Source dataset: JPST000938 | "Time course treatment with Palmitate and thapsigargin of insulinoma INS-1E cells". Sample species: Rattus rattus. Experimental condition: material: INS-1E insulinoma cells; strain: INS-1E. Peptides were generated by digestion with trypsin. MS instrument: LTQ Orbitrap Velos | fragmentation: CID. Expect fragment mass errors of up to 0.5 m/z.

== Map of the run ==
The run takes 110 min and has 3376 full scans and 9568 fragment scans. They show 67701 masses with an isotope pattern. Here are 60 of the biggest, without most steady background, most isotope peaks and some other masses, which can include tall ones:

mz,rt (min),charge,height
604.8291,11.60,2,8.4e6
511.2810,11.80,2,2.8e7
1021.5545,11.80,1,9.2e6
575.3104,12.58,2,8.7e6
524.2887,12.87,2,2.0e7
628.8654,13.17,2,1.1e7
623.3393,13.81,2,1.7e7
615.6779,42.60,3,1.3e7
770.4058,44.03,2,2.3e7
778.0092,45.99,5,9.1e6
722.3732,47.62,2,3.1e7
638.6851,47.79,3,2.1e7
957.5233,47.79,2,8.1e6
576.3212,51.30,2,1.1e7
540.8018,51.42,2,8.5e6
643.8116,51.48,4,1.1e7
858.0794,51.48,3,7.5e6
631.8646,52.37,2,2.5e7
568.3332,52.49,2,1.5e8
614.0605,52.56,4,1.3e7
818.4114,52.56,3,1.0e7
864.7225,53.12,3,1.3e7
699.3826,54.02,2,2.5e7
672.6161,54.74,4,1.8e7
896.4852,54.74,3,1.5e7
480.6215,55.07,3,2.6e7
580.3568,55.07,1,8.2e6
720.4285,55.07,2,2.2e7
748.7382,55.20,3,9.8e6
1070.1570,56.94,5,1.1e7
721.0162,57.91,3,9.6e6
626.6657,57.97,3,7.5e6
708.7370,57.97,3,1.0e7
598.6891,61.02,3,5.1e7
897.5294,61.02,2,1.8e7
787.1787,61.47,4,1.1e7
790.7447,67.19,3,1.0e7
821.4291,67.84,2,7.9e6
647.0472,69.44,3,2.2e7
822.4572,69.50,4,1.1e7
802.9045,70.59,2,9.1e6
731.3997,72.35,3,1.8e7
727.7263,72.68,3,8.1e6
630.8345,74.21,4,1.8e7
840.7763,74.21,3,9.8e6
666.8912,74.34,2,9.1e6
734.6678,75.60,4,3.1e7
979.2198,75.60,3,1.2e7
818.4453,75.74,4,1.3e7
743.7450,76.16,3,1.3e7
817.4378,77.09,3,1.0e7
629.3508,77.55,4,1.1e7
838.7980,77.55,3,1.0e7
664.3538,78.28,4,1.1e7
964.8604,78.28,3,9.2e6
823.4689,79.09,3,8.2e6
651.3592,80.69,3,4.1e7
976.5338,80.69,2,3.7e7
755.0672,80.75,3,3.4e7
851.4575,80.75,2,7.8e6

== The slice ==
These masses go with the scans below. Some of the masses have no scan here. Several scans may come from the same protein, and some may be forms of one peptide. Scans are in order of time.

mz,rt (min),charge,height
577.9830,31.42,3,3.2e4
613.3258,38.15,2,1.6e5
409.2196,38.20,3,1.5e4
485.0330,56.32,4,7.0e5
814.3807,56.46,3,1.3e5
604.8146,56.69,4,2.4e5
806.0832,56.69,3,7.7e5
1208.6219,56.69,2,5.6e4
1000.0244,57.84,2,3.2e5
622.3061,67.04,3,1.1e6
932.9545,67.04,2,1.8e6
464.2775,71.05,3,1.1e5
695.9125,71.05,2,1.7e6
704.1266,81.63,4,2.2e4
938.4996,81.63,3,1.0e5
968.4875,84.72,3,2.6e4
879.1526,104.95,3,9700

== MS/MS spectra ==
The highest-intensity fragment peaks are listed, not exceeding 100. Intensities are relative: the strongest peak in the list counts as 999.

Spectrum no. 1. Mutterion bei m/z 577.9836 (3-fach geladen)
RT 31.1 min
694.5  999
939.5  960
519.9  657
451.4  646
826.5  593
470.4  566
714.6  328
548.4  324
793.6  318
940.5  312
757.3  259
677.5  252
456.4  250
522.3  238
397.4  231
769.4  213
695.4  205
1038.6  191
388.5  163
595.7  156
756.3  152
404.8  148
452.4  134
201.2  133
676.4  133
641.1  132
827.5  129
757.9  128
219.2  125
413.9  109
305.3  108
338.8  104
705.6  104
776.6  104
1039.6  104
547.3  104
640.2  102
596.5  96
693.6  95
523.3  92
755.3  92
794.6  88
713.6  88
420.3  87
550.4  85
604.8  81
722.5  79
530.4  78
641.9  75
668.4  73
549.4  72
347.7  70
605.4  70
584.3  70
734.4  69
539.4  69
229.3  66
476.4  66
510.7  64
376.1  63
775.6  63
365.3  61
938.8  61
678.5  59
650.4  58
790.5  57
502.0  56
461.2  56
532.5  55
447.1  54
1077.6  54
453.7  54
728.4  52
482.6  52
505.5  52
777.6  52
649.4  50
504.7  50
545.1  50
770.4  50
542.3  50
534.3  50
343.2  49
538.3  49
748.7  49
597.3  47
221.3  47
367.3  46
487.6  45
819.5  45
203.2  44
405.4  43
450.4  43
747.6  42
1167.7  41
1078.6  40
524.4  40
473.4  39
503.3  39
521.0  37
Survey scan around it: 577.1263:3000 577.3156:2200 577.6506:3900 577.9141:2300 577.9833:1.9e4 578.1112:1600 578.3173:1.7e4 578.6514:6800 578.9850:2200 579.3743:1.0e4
ID: (itraq8)-DM(ox)TTGIVENK(itraq8)
P(correct): 99%
Protein: Guanine nucleotide-binding protein G(z) subunit alpha (Gnaz, P19627, Rattus norvegicus)
Assigned peaks: 694.5 [y_3+] | 939.5 [b_6+] | 519.9 [b_7++] | 451.4 [y_1+] | 826.5 [b_5+] | 470.4 [b_6++] | 548.4 [y_2-NH3+] | 793.6 [y_4+] | 940.5 [b_6+ isotope] | 677.5 [y_3-NH3+] | 397.4 [y_4++] | 769.4 [b_4+] | 695.4 [y_3+ isotope] | 1038.6 [b_7+] | 404.8 [b_5-H2O++] | 452.4 [y_1+ isotope] | 676.4 [y_3-H2O+] | 827.5 [b_5+ isotope] | 413.9 [b_5++] | 776.6 [y_4-NH3+] | 1039.6 [b_7+ isotope] | 547.3 [y_2-H2O+] | 794.6 [y_4+ isotope] | 420.3 [b_1+] | 668.4 [b_3+] | 584.3 [b_8++] | 539.4 [a_2+] | 775.6 [y_4-H2O+] | 678.5 [y_3-NH3+ isotope] | 650.4 [b_3-H2O+] | 482.6 [y_6++] | 777.6 [y_4-NH3+ isotope] | 770.4 [b_4+ isotope] | 1167.7 [b_8+]

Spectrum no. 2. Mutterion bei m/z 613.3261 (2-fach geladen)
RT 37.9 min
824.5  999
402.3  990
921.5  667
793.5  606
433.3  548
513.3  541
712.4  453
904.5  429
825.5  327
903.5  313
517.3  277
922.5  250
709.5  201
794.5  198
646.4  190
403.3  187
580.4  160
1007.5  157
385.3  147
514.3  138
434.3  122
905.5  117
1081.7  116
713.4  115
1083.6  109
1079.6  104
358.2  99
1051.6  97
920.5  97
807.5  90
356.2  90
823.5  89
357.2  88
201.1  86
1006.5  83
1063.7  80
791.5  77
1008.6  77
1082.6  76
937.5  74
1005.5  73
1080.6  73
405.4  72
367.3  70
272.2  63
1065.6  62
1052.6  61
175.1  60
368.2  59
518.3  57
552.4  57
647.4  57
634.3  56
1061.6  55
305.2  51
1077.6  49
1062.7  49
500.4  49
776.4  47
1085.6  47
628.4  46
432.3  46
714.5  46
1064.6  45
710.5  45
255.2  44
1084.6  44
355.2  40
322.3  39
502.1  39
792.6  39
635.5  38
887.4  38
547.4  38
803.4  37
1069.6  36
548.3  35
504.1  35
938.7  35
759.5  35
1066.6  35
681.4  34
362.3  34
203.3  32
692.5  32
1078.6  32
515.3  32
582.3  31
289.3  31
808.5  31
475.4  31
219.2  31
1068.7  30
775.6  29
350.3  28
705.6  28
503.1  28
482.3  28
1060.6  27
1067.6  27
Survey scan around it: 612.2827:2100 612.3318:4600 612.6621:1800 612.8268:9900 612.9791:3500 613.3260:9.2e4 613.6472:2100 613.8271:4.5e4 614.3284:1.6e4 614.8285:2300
ID: (itraq8)-QFEDLNR
P(correct): 99%
Protein: Guanine nucleotide-binding protein G(z) subunit alpha (Gnaz, P19627, Rattus norvegicus) (or a close relative)
Assigned peaks: 824.5 [b_4+] | 402.3 [y_3+] | 793.5 [y_6+] | 433.3 [b_1+] | 825.5 [b_4+ isotope] | 517.3 [y_4+] | 709.5 [b_3+] | 794.5 [y_6+ isotope] | 646.4 [y_5+] | 403.3 [y_3+ isotope] | 580.4 [b_2+] | 385.3 [y_3-NH3+] | 434.3 [b_1+ isotope] | 1051.6 [b_6+] | 920.5 [b_5-NH3+] | 807.5 [b_4-NH3+] | 937.5 [b_5+] | 405.4 [a_1+] | 272.2 [y_2-NH3+] | 1052.6 [b_6+ isotope] | 175.1 [y_1+] | 518.3 [y_4+ isotope] | 552.4 [a_2+] | 647.4 [y_5+ isotope] | 500.4 [y_4-NH3+] | 776.4 [y_6-NH3+] | 628.4 [y_5-H2O+] | 710.5 [b_3+ isotope] | 938.7 [b_5+ isotope] | 681.4 [a_3+] | 692.5 [b_3-NH3+] | 289.3 [y_2+] | 808.5 [b_4-NH3+ isotope]

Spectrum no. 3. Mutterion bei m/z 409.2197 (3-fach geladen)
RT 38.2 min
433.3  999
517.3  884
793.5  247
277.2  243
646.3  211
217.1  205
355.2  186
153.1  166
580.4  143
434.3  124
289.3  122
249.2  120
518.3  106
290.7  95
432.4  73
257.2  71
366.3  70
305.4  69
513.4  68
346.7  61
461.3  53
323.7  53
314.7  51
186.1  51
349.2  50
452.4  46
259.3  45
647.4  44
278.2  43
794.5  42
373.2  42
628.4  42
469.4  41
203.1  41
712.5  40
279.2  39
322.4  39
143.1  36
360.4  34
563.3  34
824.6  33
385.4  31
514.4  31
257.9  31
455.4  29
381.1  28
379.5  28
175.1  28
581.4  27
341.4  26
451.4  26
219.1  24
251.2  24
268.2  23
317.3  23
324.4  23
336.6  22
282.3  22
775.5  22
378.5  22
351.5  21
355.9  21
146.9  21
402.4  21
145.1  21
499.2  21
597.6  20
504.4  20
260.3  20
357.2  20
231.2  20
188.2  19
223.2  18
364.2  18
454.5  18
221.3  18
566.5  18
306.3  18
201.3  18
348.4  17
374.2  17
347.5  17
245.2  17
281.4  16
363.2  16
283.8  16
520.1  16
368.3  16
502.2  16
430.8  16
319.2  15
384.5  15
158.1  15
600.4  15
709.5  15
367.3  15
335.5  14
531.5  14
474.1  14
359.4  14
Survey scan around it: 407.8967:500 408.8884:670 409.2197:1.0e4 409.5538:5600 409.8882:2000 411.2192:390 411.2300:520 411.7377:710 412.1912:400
The same neutral mass as scan 2, at another charge and at about the same time. The peaks in common include scan 2's b_1+, b_2+, b_4+, y_1+, y_2+, y_4+, y_5+ and y_6+.
ID: (itraq8)-QFEDLNR
P(correct): 98%
Protein: Guanine nucleotide-binding protein G(z) subunit alpha (Gnaz, P19627, Rattus norvegicus) (or a close relative)
Assigned peaks: 433.3 [b_1+] | 517.3 [y_4+] | 793.5 [y_6+] | 646.3 [y_5+] | 217.1 [b_1++] | 355.2 [b_3++] | 580.4 [b_2+] | 434.3 [b_1+ isotope] | 289.3 [y_2+] | 518.3 [y_4+ isotope] | 290.7 [b_2++] | 323.7 [y_5++] | 647.4 [y_5+ isotope] | 794.5 [y_6+ isotope] | 563.3 [b_2-NH3+] | 824.6 [b_4+] | 175.1 [y_1+] | 581.4 [b_2+ isotope]

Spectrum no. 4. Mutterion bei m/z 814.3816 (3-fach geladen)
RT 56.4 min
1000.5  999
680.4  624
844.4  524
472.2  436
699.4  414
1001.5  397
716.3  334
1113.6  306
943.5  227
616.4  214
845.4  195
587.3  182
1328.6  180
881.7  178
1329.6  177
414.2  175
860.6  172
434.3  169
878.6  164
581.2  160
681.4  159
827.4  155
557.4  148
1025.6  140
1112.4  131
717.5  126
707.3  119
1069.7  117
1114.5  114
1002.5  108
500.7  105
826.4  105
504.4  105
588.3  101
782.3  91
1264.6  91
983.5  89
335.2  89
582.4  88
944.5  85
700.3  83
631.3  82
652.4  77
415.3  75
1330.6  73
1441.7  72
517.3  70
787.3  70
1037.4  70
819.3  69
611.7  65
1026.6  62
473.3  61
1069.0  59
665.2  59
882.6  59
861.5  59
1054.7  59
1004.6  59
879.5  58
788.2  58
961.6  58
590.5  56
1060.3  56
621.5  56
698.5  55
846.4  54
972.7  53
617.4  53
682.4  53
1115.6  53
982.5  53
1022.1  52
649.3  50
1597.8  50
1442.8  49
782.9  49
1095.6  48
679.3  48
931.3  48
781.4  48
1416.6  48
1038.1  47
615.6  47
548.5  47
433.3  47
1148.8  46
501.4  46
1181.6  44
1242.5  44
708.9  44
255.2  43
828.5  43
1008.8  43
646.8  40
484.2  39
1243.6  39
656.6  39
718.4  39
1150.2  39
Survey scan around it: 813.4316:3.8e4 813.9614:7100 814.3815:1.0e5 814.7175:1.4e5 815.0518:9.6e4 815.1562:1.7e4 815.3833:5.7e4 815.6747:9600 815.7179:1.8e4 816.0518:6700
ID: (itraq8)-EM(ox)VPTFSSEIGVQEDHC(cam)R
P(correct): 99%
Protein: Kinesin family member 23 (Kif23, A0A8I6GJ20, Rattus norvegicus)
Assigned peaks: 1000.5 [y_8+] | 680.4 [b_3+] | 844.4 [y_6+] | 472.2 [y_3+] | 1001.5 [y_8+ isotope] | 716.3 [y_5+] | 1113.6 [y_9+] | 943.5 [y_7+] | 845.4 [y_6+ isotope] | 587.3 [y_4+] | 1328.6 [b_9+] | 881.7 [y_15++] | 860.6 [b_5-H2O+] | 434.3 [b_1+] | 878.6 [b_5+] | 581.2 [b_2+] | 681.4 [b_3+ isotope] | 827.4 [y_6-NH3+] | 557.4 [y_9++] | 1025.6 [b_6+] | 717.5 [y_5+ isotope] | 1114.5 [y_9+ isotope] | 500.7 [y_8++] | 826.4 [y_6-H2O+] | 782.3 [y_13++] | 983.5 [y_8-NH3+] | 335.2 [y_2+] | 944.5 [y_7+ isotope] | 652.4 [a_3+] | 1441.7 [b_10+] | 1026.6 [b_6+ isotope] | 473.3 [y_3+ isotope] | 861.5 [b_5-H2O+ isotope] | 1004.6 [y_17++] | 879.5 [b_5+ isotope] | 982.5 [y_8-H2O+] | 1597.8 [b_12+] | 1442.8 [b_10+ isotope] | 1416.6 [y_12+] | 1181.6 [b_8-H2O+] | 1242.5 [y_10+] | 708.9 [y_12++] | 828.5 [y_6-NH3+ isotope] | 1243.6 [y_10+ isotope]

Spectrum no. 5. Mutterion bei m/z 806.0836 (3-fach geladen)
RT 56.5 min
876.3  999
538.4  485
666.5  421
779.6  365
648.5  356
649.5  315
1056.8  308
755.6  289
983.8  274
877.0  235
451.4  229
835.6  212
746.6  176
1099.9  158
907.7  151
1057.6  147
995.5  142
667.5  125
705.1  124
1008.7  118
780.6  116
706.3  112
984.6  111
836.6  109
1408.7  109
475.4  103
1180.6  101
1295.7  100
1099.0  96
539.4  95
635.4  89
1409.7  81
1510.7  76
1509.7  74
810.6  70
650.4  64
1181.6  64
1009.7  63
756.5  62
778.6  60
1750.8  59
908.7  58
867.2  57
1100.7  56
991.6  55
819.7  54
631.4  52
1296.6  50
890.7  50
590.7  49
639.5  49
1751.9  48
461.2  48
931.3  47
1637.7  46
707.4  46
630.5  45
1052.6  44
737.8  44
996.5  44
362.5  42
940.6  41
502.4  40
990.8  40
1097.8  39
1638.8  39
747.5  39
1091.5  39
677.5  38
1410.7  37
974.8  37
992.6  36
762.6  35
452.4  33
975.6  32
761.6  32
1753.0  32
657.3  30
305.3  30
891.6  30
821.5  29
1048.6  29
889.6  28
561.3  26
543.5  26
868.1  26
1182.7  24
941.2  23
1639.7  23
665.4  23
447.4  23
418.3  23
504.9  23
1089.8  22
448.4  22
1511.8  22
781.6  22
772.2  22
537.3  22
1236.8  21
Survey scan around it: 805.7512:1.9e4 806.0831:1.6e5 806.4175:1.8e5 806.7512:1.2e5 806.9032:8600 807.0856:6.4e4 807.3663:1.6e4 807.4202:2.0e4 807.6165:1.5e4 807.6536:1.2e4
ID: (itraq8)-GLC(cam)AEC(cam)GQDLTQLQSK(itraq8)
P(correct): 99%
Protein: RNA polymerase II subunit A C-terminal domain phosphatase (Ctdp1, A0A0G2K0J7, Rattus norvegicus)
Assigned peaks: 876.3 [b_13++] | 538.4 [y_2+] | 666.5 [y_3+] | 779.6 [y_4+] | 648.5 [b_9++] | 755.6 [b_11++] | 983.8 [b_15++] | 451.4 [y_1+] | 835.6 [b_5+] | 746.6 [b_11-H2O++] | 907.7 [y_5+] | 995.5 [b_6+] | 667.5 [y_3+ isotope] | 705.1 [b_10++] | 1008.7 [y_6+] | 780.6 [y_4+ isotope] | 836.6 [b_5+ isotope] | 1408.7 [b_10+] | 475.4 [b_2+] | 1180.6 [b_8+] | 1295.7 [b_9+] | 539.4 [y_2+ isotope] | 635.4 [b_3+] | 1409.7 [b_10+ isotope] | 1510.7 [b_11+ isotope] | 1509.7 [b_11+] | 1181.6 [b_8+ isotope] | 1009.7 [y_6+ isotope] | 908.7 [y_5+ isotope] | 1296.6 [b_9+ isotope] | 1052.6 [b_7+] | 996.5 [b_6+ isotope] | 362.5 [b_1+] | 762.6 [y_4-NH3+] | 452.4 [y_1+ isotope] | 761.6 [y_4-H2O+] | 889.6 [y_5-H2O+] | 447.4 [a_2+] | 504.9 [y_6++] | 1236.8 [y_8+]

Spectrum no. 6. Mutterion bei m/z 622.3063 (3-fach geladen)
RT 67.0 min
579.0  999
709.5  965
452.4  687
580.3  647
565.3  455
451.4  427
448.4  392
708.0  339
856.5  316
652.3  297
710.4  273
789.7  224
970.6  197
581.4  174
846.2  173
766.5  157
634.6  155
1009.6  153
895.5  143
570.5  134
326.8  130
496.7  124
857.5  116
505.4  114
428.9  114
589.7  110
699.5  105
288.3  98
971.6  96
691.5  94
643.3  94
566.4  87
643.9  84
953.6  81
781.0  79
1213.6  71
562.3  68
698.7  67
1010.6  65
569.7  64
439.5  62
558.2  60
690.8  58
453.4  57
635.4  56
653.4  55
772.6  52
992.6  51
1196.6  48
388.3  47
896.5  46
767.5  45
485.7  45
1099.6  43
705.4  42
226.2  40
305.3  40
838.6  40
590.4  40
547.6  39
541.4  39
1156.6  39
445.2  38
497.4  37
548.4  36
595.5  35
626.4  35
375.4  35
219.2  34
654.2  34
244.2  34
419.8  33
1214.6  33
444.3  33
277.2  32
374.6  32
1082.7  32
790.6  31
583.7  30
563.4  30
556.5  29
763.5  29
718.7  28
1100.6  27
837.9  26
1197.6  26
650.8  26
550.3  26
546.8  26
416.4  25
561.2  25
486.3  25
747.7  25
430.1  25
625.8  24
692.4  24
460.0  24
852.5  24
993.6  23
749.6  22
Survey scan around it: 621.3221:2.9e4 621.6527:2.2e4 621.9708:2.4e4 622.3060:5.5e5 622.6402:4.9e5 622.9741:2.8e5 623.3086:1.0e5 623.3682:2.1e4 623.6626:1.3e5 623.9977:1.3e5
ID: (itraq8)-M(ox)LSNENFEEYLR
P(correct): 99%
Protein: Retinol-binding protein 1 (Rbp1, P02696, Rattus norvegicus)
Assigned peaks: 579.0 [b_7++] | 709.5 [y_5+] | 452.4 [b_1+] | 580.3 [y_4+] | 565.3 [b_2+] | 451.4 [y_3+] | 448.4 [b_5++] | 856.5 [y_6+] | 652.3 [b_3+] | 710.4 [y_5+ isotope] | 789.7 [b_10++] | 970.6 [y_7+] | 581.4 [y_4+ isotope] | 846.2 [b_11++] | 766.5 [b_4+] | 634.6 [b_8-H2O++ or b_3-H2O+] | 1009.6 [b_6+] | 895.5 [b_5+] | 326.8 [b_3++] | 857.5 [y_6+ isotope] | 505.4 [b_6++] | 428.9 [y_6++] | 288.3 [y_2+] | 971.6 [y_7+ isotope] | 691.5 [y_5-H2O+] | 643.3 [b_8++] | 566.4 [b_2+ isotope] | 1213.6 [y_9+] | 1010.6 [b_6+ isotope] | 453.4 [b_1+ isotope] | 653.4 [b_3+ isotope] | 896.5 [b_5+ isotope] | 767.5 [b_4+ isotope] | 1099.6 [y_8+] | 1156.6 [b_7+] | 1214.6 [y_9+ isotope] | 1100.6 [y_8+ isotope] | 550.3 [y_8++]

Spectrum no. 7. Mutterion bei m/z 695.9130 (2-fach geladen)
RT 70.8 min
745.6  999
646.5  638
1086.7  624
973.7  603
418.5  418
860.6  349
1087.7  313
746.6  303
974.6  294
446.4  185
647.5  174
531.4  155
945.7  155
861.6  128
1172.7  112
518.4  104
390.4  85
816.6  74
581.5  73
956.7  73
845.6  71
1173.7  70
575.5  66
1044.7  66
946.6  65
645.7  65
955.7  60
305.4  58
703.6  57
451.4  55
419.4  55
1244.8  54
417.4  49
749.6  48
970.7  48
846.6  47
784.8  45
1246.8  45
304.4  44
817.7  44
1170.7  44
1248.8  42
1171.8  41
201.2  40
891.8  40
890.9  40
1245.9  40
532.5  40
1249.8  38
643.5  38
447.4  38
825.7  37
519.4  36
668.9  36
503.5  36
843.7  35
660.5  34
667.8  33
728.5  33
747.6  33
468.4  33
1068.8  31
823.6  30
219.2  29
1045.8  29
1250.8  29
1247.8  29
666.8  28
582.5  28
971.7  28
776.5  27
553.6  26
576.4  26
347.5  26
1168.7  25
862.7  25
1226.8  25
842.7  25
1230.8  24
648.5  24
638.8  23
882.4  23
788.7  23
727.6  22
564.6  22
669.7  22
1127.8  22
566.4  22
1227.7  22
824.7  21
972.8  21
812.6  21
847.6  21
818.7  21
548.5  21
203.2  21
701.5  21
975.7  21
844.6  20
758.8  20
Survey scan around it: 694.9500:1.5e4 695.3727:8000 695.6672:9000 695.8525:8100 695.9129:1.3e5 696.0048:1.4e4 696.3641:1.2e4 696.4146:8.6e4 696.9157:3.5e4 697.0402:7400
ID: (itraq8)-LLDGLEVTAR
P(correct): 99%
Protein: Striatin-interacting protein 1 (Strip1, G3V8E2, Rattus norvegicus)
Assigned peaks: 745.6 [y_7+] | 646.5 [b_3+] | 973.7 [y_9+] | 418.5 [b_1+] | 860.6 [y_8+] | 746.6 [y_7+ isotope] | 974.6 [y_9+ isotope] | 446.4 [y_4+] | 647.5 [b_3+ isotope] | 531.4 [b_2+] | 945.7 [b_6+] | 861.6 [y_8+ isotope] | 390.4 [a_1+] | 816.6 [b_5+] | 575.5 [y_5+] | 1044.7 [b_7+] | 946.6 [b_6+ isotope] | 955.7 [y_9-H2O+] | 703.6 [b_4+] | 419.4 [b_1+ isotope] | 817.7 [b_5+ isotope] | 532.5 [b_2+ isotope] | 447.4 [y_4+ isotope] | 503.5 [a_2+] | 728.5 [y_7-NH3+] | 1045.8 [b_7+ isotope] | 576.4 [y_5+ isotope] | 347.5 [y_3+] | 727.6 [y_7-H2O+] | 1127.8 [b_8-H2O+]

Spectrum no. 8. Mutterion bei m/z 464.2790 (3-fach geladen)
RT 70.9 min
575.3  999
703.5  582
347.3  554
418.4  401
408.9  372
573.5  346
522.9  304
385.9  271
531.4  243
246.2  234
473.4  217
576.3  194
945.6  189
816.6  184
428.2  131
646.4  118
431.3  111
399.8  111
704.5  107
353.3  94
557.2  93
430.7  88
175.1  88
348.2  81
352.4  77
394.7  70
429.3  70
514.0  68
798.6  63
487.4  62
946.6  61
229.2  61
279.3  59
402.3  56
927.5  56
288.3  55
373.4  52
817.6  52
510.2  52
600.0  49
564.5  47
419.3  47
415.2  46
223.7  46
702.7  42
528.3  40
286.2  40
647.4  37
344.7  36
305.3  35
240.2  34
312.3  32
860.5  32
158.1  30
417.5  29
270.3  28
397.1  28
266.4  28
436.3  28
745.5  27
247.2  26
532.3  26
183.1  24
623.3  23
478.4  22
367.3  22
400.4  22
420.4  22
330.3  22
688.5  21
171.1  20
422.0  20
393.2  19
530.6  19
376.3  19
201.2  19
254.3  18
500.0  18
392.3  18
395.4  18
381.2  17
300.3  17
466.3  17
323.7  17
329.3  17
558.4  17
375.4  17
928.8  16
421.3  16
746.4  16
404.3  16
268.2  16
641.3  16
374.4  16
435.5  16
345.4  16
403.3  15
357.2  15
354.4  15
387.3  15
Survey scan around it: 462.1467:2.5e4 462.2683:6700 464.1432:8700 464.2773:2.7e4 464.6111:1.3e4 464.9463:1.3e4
Same neutral mass as scan 7, at another charge and at about the same time. The peaks in common include scan 7's b_3+, b_4+, b_5+, b_6+, y_3+, y_5+, y_7+ and y_8+.
ID: (itraq8)-LLDGLEVTAR
P(correct): 99%
Protein: Striatin-interacting protein 1 (Strip1, G3V8E2, Rattus norvegicus)
Assigned peaks: 575.3 [y_5+] | 703.5 [b_4+] | 347.3 [y_3+] | 418.4 [b_1+] | 408.9 [b_5++] | 573.5 [b_8++] | 522.9 [b_7++] | 531.4 [b_2+] | 246.2 [y_2+] | 473.4 [b_6++] | 576.3 [y_5+ isotope] | 945.6 [b_6+] | 816.6 [b_5+] | 428.2 [y_4-H2O+] | 646.4 [b_3+] | 399.8 [b_5-H2O++] | 704.5 [b_4+ isotope] | 430.7 [y_8++] | 175.1 [y_1+] | 798.6 [b_5-H2O+] | 487.4 [y_9++] | 946.6 [b_6+ isotope] | 229.2 [y_2-NH3+] | 927.5 [b_6-H2O+] | 288.3 [y_5++] | 373.4 [y_7++] | 817.6 [b_5+ isotope] | 419.3 [b_1+ isotope] | 647.4 [b_3+ isotope] | 344.7 [y_6++] | 860.5 [y_8+] | 158.1 [y_1-NH3+] | 745.5 [y_7+] | 532.3 [b_2+ isotope] | 688.5 [y_6+] | 746.4 [y_7+ isotope]

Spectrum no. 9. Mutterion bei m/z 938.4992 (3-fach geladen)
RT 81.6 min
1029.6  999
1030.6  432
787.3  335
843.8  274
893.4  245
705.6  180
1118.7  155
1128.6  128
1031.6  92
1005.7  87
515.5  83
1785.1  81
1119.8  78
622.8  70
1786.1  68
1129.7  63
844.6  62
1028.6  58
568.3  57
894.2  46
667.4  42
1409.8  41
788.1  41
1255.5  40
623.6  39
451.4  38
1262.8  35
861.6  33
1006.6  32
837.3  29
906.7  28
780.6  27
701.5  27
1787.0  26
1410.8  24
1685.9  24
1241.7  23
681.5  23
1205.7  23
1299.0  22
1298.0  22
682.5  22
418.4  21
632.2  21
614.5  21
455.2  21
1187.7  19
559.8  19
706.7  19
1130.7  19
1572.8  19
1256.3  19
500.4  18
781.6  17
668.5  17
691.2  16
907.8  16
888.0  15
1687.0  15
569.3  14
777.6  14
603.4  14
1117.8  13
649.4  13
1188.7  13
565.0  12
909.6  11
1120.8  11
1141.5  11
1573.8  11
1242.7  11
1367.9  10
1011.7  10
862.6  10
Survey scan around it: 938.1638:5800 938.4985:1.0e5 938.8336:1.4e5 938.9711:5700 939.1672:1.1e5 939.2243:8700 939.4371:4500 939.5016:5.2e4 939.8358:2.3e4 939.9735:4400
ID: (itraq8)-ITEEEVISGFYLVPAC(cam)SYK(itraq8)
P(correct): 99%
Protein: Nucleotidyltransferase MB21D2 (Mb21d2, D4ACS3, Rattus norvegicus)
Assigned peaks: 1029.6 [y_6+] | 1030.6 [y_6+ isotope] | 787.3 [b_11++] | 843.8 [b_12++] | 893.4 [b_13++] | 705.6 [b_10++] | 1118.7 [b_7+] | 1128.6 [y_7+] | 1005.7 [b_6+] | 515.5 [y_6++] | 1785.1 [b_13+] | 1119.8 [b_7+ isotope] | 1786.1 [b_13+ isotope] | 1129.7 [y_7+ isotope] | 1409.8 [b_10+] | 451.4 [y_1+] | 1262.8 [b_9+] | 861.6 [y_4+] | 1006.6 [b_6+ isotope] | 906.7 [b_5+] | 701.5 [y_3+] | 1410.8 [b_10+ isotope] | 1685.9 [b_12+] | 1241.7 [y_8+] | 1205.7 [b_8+] | 418.4 [b_1+] | 632.2 [b_9++] | 614.5 [y_2+] | 907.8 [b_5+ isotope] | 1687.0 [b_12+ isotope] | 1242.7 [y_8+ isotope] | 862.6 [y_4+ isotope]

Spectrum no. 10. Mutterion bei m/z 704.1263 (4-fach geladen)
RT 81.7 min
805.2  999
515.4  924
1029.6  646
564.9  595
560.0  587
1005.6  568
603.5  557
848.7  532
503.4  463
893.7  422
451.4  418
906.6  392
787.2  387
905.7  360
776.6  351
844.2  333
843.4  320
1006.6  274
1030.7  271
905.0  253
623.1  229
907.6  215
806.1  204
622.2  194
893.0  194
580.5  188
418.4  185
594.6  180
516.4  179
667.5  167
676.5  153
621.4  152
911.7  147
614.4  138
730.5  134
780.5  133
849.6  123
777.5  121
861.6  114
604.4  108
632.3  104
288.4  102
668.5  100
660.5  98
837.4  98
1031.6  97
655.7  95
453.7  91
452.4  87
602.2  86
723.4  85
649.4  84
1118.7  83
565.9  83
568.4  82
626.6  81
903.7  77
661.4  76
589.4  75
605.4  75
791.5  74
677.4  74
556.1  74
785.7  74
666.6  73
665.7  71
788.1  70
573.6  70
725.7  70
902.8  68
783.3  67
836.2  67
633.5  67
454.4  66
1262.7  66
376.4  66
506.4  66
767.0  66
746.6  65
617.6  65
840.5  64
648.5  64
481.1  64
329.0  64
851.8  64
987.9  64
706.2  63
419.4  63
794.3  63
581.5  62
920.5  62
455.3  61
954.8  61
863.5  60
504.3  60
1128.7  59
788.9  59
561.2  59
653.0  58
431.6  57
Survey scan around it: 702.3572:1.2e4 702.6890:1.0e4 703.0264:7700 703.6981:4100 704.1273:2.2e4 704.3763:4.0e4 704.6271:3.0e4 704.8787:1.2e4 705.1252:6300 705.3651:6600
The same neutral mass as scan 9, in a different charge state and at about the same time. The peaks in common include scan 9's b_12++, b_13++, y_1+, y_2+, y_4+, y_6+, y_6++ and y_7+.
ID: (itraq8)-ITEEEVISGFYLVPAC(cam)SYK(itraq8)
P(correct): 99%
Protein: Nucleotidyltransferase MB21D2 (Mb21d2, D4ACS3, Rattus norvegicus)
Assigned peaks: 805.2 [y_11++] | 515.4 [y_6++] | 1029.6 [y_6+] | 564.9 [y_7++] | 560.0 [b_7++] | 1005.6 [b_6+] | 848.7 [y_12++] | 451.4 [y_1+] | 906.6 [b_5+] | 787.2 [b_11++] | 776.6 [y_10++] | 843.4 [b_12++] | 1006.6 [b_6+ isotope] | 1030.7 [y_6+ isotope] | 905.0 [y_13++] | 623.1 [b_9-H2O++] | 907.6 [b_5+ isotope] | 893.0 [b_13++] | 418.4 [b_1+] | 621.4 [y_8++] | 614.4 [y_2+] | 861.6 [y_4+] | 632.3 [b_9++] | 452.4 [y_1+ isotope] | 1118.7 [b_7+] | 1262.7 [b_9+] | 648.5 [b_3+] | 419.4 [b_1+ isotope] | 954.8 [y_14++] | 1128.7 [y_7+]

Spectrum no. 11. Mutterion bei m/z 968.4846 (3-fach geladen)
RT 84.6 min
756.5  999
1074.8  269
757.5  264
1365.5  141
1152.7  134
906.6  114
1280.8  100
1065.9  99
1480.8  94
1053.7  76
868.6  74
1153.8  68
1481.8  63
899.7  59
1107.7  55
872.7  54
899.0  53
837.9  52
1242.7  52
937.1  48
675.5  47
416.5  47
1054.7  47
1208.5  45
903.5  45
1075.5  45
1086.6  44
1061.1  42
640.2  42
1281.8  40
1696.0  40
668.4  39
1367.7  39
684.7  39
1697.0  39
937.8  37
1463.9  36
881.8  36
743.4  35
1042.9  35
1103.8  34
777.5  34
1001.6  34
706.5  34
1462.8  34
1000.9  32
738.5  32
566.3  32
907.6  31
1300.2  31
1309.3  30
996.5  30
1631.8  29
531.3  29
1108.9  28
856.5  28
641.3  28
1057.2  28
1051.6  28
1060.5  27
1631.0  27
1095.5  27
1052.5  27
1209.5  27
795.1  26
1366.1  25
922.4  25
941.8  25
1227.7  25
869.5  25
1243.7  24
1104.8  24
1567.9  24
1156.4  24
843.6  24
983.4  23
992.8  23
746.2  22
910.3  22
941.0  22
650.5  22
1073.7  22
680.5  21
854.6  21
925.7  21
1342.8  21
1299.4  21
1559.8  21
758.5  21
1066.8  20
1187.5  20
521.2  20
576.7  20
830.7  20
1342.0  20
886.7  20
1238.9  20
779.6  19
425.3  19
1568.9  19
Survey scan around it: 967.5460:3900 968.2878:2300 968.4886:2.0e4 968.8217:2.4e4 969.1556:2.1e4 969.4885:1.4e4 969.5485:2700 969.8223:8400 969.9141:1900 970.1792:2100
ID: (itraq8)-NSSLAEFVQSLSQTM(ox)GFPQDQIR
P(correct): 99%
Protein: Ubiquitin carboxyl-terminal hydrolase 7 (Usp7, Q4VSI4, Rattus norvegicus)
Assigned peaks: 756.5 [y_6+] | 1074.8 [b_17++] | 757.5 [y_6+ isotope] | 1365.5 [b_22++] | 1152.7 [b_8+] | 906.6 [b_6+] | 1280.8 [b_9+] | 1065.9 [b_17-H2O++] | 1480.8 [b_11+] | 1053.7 [b_7+] | 1153.8 [b_8+ isotope] | 1481.8 [b_11+ isotope] | 1107.7 [y_9+] | 416.5 [y_3+] | 1054.7 [b_7+ isotope] | 903.5 [y_7+] | 1281.8 [b_9+ isotope] | 1696.0 [b_13+] | 1367.7 [b_10+] | 1697.0 [b_13+ isotope] | 777.5 [b_5+] | 706.5 [b_4+] | 738.5 [y_6-H2O+] | 907.6 [b_6+ isotope] | 1108.9 [y_9+ isotope] | 1567.9 [b_12+] | 1568.9 [b_12+ isotope]

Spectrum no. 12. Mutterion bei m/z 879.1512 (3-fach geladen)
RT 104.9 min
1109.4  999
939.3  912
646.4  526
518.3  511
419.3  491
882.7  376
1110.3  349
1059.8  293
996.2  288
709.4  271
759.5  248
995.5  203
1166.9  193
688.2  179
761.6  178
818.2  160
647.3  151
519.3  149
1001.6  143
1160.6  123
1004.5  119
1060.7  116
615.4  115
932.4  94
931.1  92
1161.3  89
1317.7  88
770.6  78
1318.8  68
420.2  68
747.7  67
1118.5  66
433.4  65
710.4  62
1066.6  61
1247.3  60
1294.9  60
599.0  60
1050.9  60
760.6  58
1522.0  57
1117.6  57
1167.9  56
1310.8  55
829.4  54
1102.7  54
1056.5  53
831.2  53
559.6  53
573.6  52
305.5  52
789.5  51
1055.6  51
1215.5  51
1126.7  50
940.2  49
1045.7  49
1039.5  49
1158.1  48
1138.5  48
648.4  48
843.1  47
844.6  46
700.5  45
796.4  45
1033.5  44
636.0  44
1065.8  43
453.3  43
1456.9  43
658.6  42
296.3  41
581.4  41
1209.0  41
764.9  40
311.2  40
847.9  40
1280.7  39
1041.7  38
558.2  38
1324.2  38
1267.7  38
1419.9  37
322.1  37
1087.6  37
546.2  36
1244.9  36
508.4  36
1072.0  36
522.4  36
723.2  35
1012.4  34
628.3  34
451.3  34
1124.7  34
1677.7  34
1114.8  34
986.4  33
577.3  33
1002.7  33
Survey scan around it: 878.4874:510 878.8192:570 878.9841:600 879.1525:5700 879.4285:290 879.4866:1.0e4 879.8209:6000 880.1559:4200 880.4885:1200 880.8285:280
ID: (itraq8)-QFEPPTLAEGFLEILQVPFR
P(correct): 99%
Protein: Polynucleotide kinase 3'-phosphatase (Pnkp, A0A0G2JUH4, Rattus norvegicus)
Assigned peaks: 1109.4 [b_17++] | 939.3 [b_14++] | 646.4 [y_5+] | 518.3 [y_4+] | 419.3 [y_3+] | 882.7 [b_13++] | 1059.8 [b_16++] | 709.4 [b_3+] | 759.5 [y_6+] | 995.5 [b_15++] | 688.2 [b_10++] | 761.6 [b_11++] | 818.2 [b_12++] | 647.3 [y_5+ isotope] | 519.3 [y_4+ isotope] | 1001.6 [y_8+] | 1160.6 [a_8+] | 1004.5 [b_6+] | 1317.7 [b_9+] | 420.2 [y_3+ isotope] | 433.4 [b_1+] | 710.4 [b_3+ isotope] | 760.6 [y_6+ isotope] | 1522.0 [b_11+] | 1117.6 [b_7+] | 322.1 [y_2+] | 628.3 [y_5-H2O+] | 1114.8 [y_9+] | 1002.7 [y_8+ isotope]

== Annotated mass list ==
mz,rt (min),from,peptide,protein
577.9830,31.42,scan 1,(itraq8)-DM(ox)TTGIVENK(itraq8),Gnaz
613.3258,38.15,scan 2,(itraq8)-QFEDLNR,Gnaz (or a close relative)
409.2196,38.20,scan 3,(itraq8)-QFEDLNR,Gnaz (or a close relative)
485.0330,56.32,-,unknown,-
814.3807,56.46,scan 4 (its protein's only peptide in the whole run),(itraq8)-EM(ox)VPTFSSEIGVQEDHC(cam)R,Kif23 (rests on one peptide)
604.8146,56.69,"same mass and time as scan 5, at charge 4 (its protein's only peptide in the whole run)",(itraq8)-GLC(cam)AEC(cam)GQDLTQLQSK(itraq8),Ctdp1 (rests on one peptide)
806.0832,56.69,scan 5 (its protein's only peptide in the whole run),(itraq8)-GLC(cam)AEC(cam)GQDLTQLQSK(itraq8),Ctdp1 (rests on one peptide)
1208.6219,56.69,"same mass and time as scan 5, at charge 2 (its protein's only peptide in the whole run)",(itraq8)-GLC(cam)AEC(cam)GQDLTQLQSK(itraq8),Ctdp1 (rests on one peptide)
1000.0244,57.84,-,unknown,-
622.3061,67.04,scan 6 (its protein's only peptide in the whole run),(itraq8)-M(ox)LSNENFEEYLR,Rbp1 (rests on one peptide)
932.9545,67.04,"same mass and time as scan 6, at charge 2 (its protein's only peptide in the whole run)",(itraq8)-M(ox)LSNENFEEYLR,Rbp1 (rests on one peptide)
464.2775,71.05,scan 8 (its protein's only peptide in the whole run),(itraq8)-LLDGLEVTAR,Strip1 (rests on one peptide)
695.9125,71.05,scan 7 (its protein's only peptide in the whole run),(itraq8)-LLDGLEVTAR,Strip1 (rests on one peptide)
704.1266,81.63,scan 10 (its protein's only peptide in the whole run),(itraq8)-ITEEEVISGFYLVPAC(cam)SYK(itraq8),Mb21d2 (rests on one peptide)
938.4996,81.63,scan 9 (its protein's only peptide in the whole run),(itraq8)-ITEEEVISGFYLVPAC(cam)SYK(itraq8),Mb21d2 (rests on one peptide)
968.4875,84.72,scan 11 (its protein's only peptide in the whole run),(itraq8)-NSSLAEFVQSLSQTM(ox)GFPQDQIR,Usp7 (rests on one peptide)
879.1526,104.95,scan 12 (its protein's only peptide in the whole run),(itraq8)-QFEPPTLAEGFLEILQVPFR,Pnkp (rests on one peptide)

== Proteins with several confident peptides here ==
- Scans 1, 2 and 3: 2 peptides of Guanine nucleotide-binding protein G(z) subunit alpha (Gnaz, P19627, Rattus norvegicus). These scans cover residues 180-189 and 307-313 of its 355 residues. 1 of the peptides could also come from a close relative.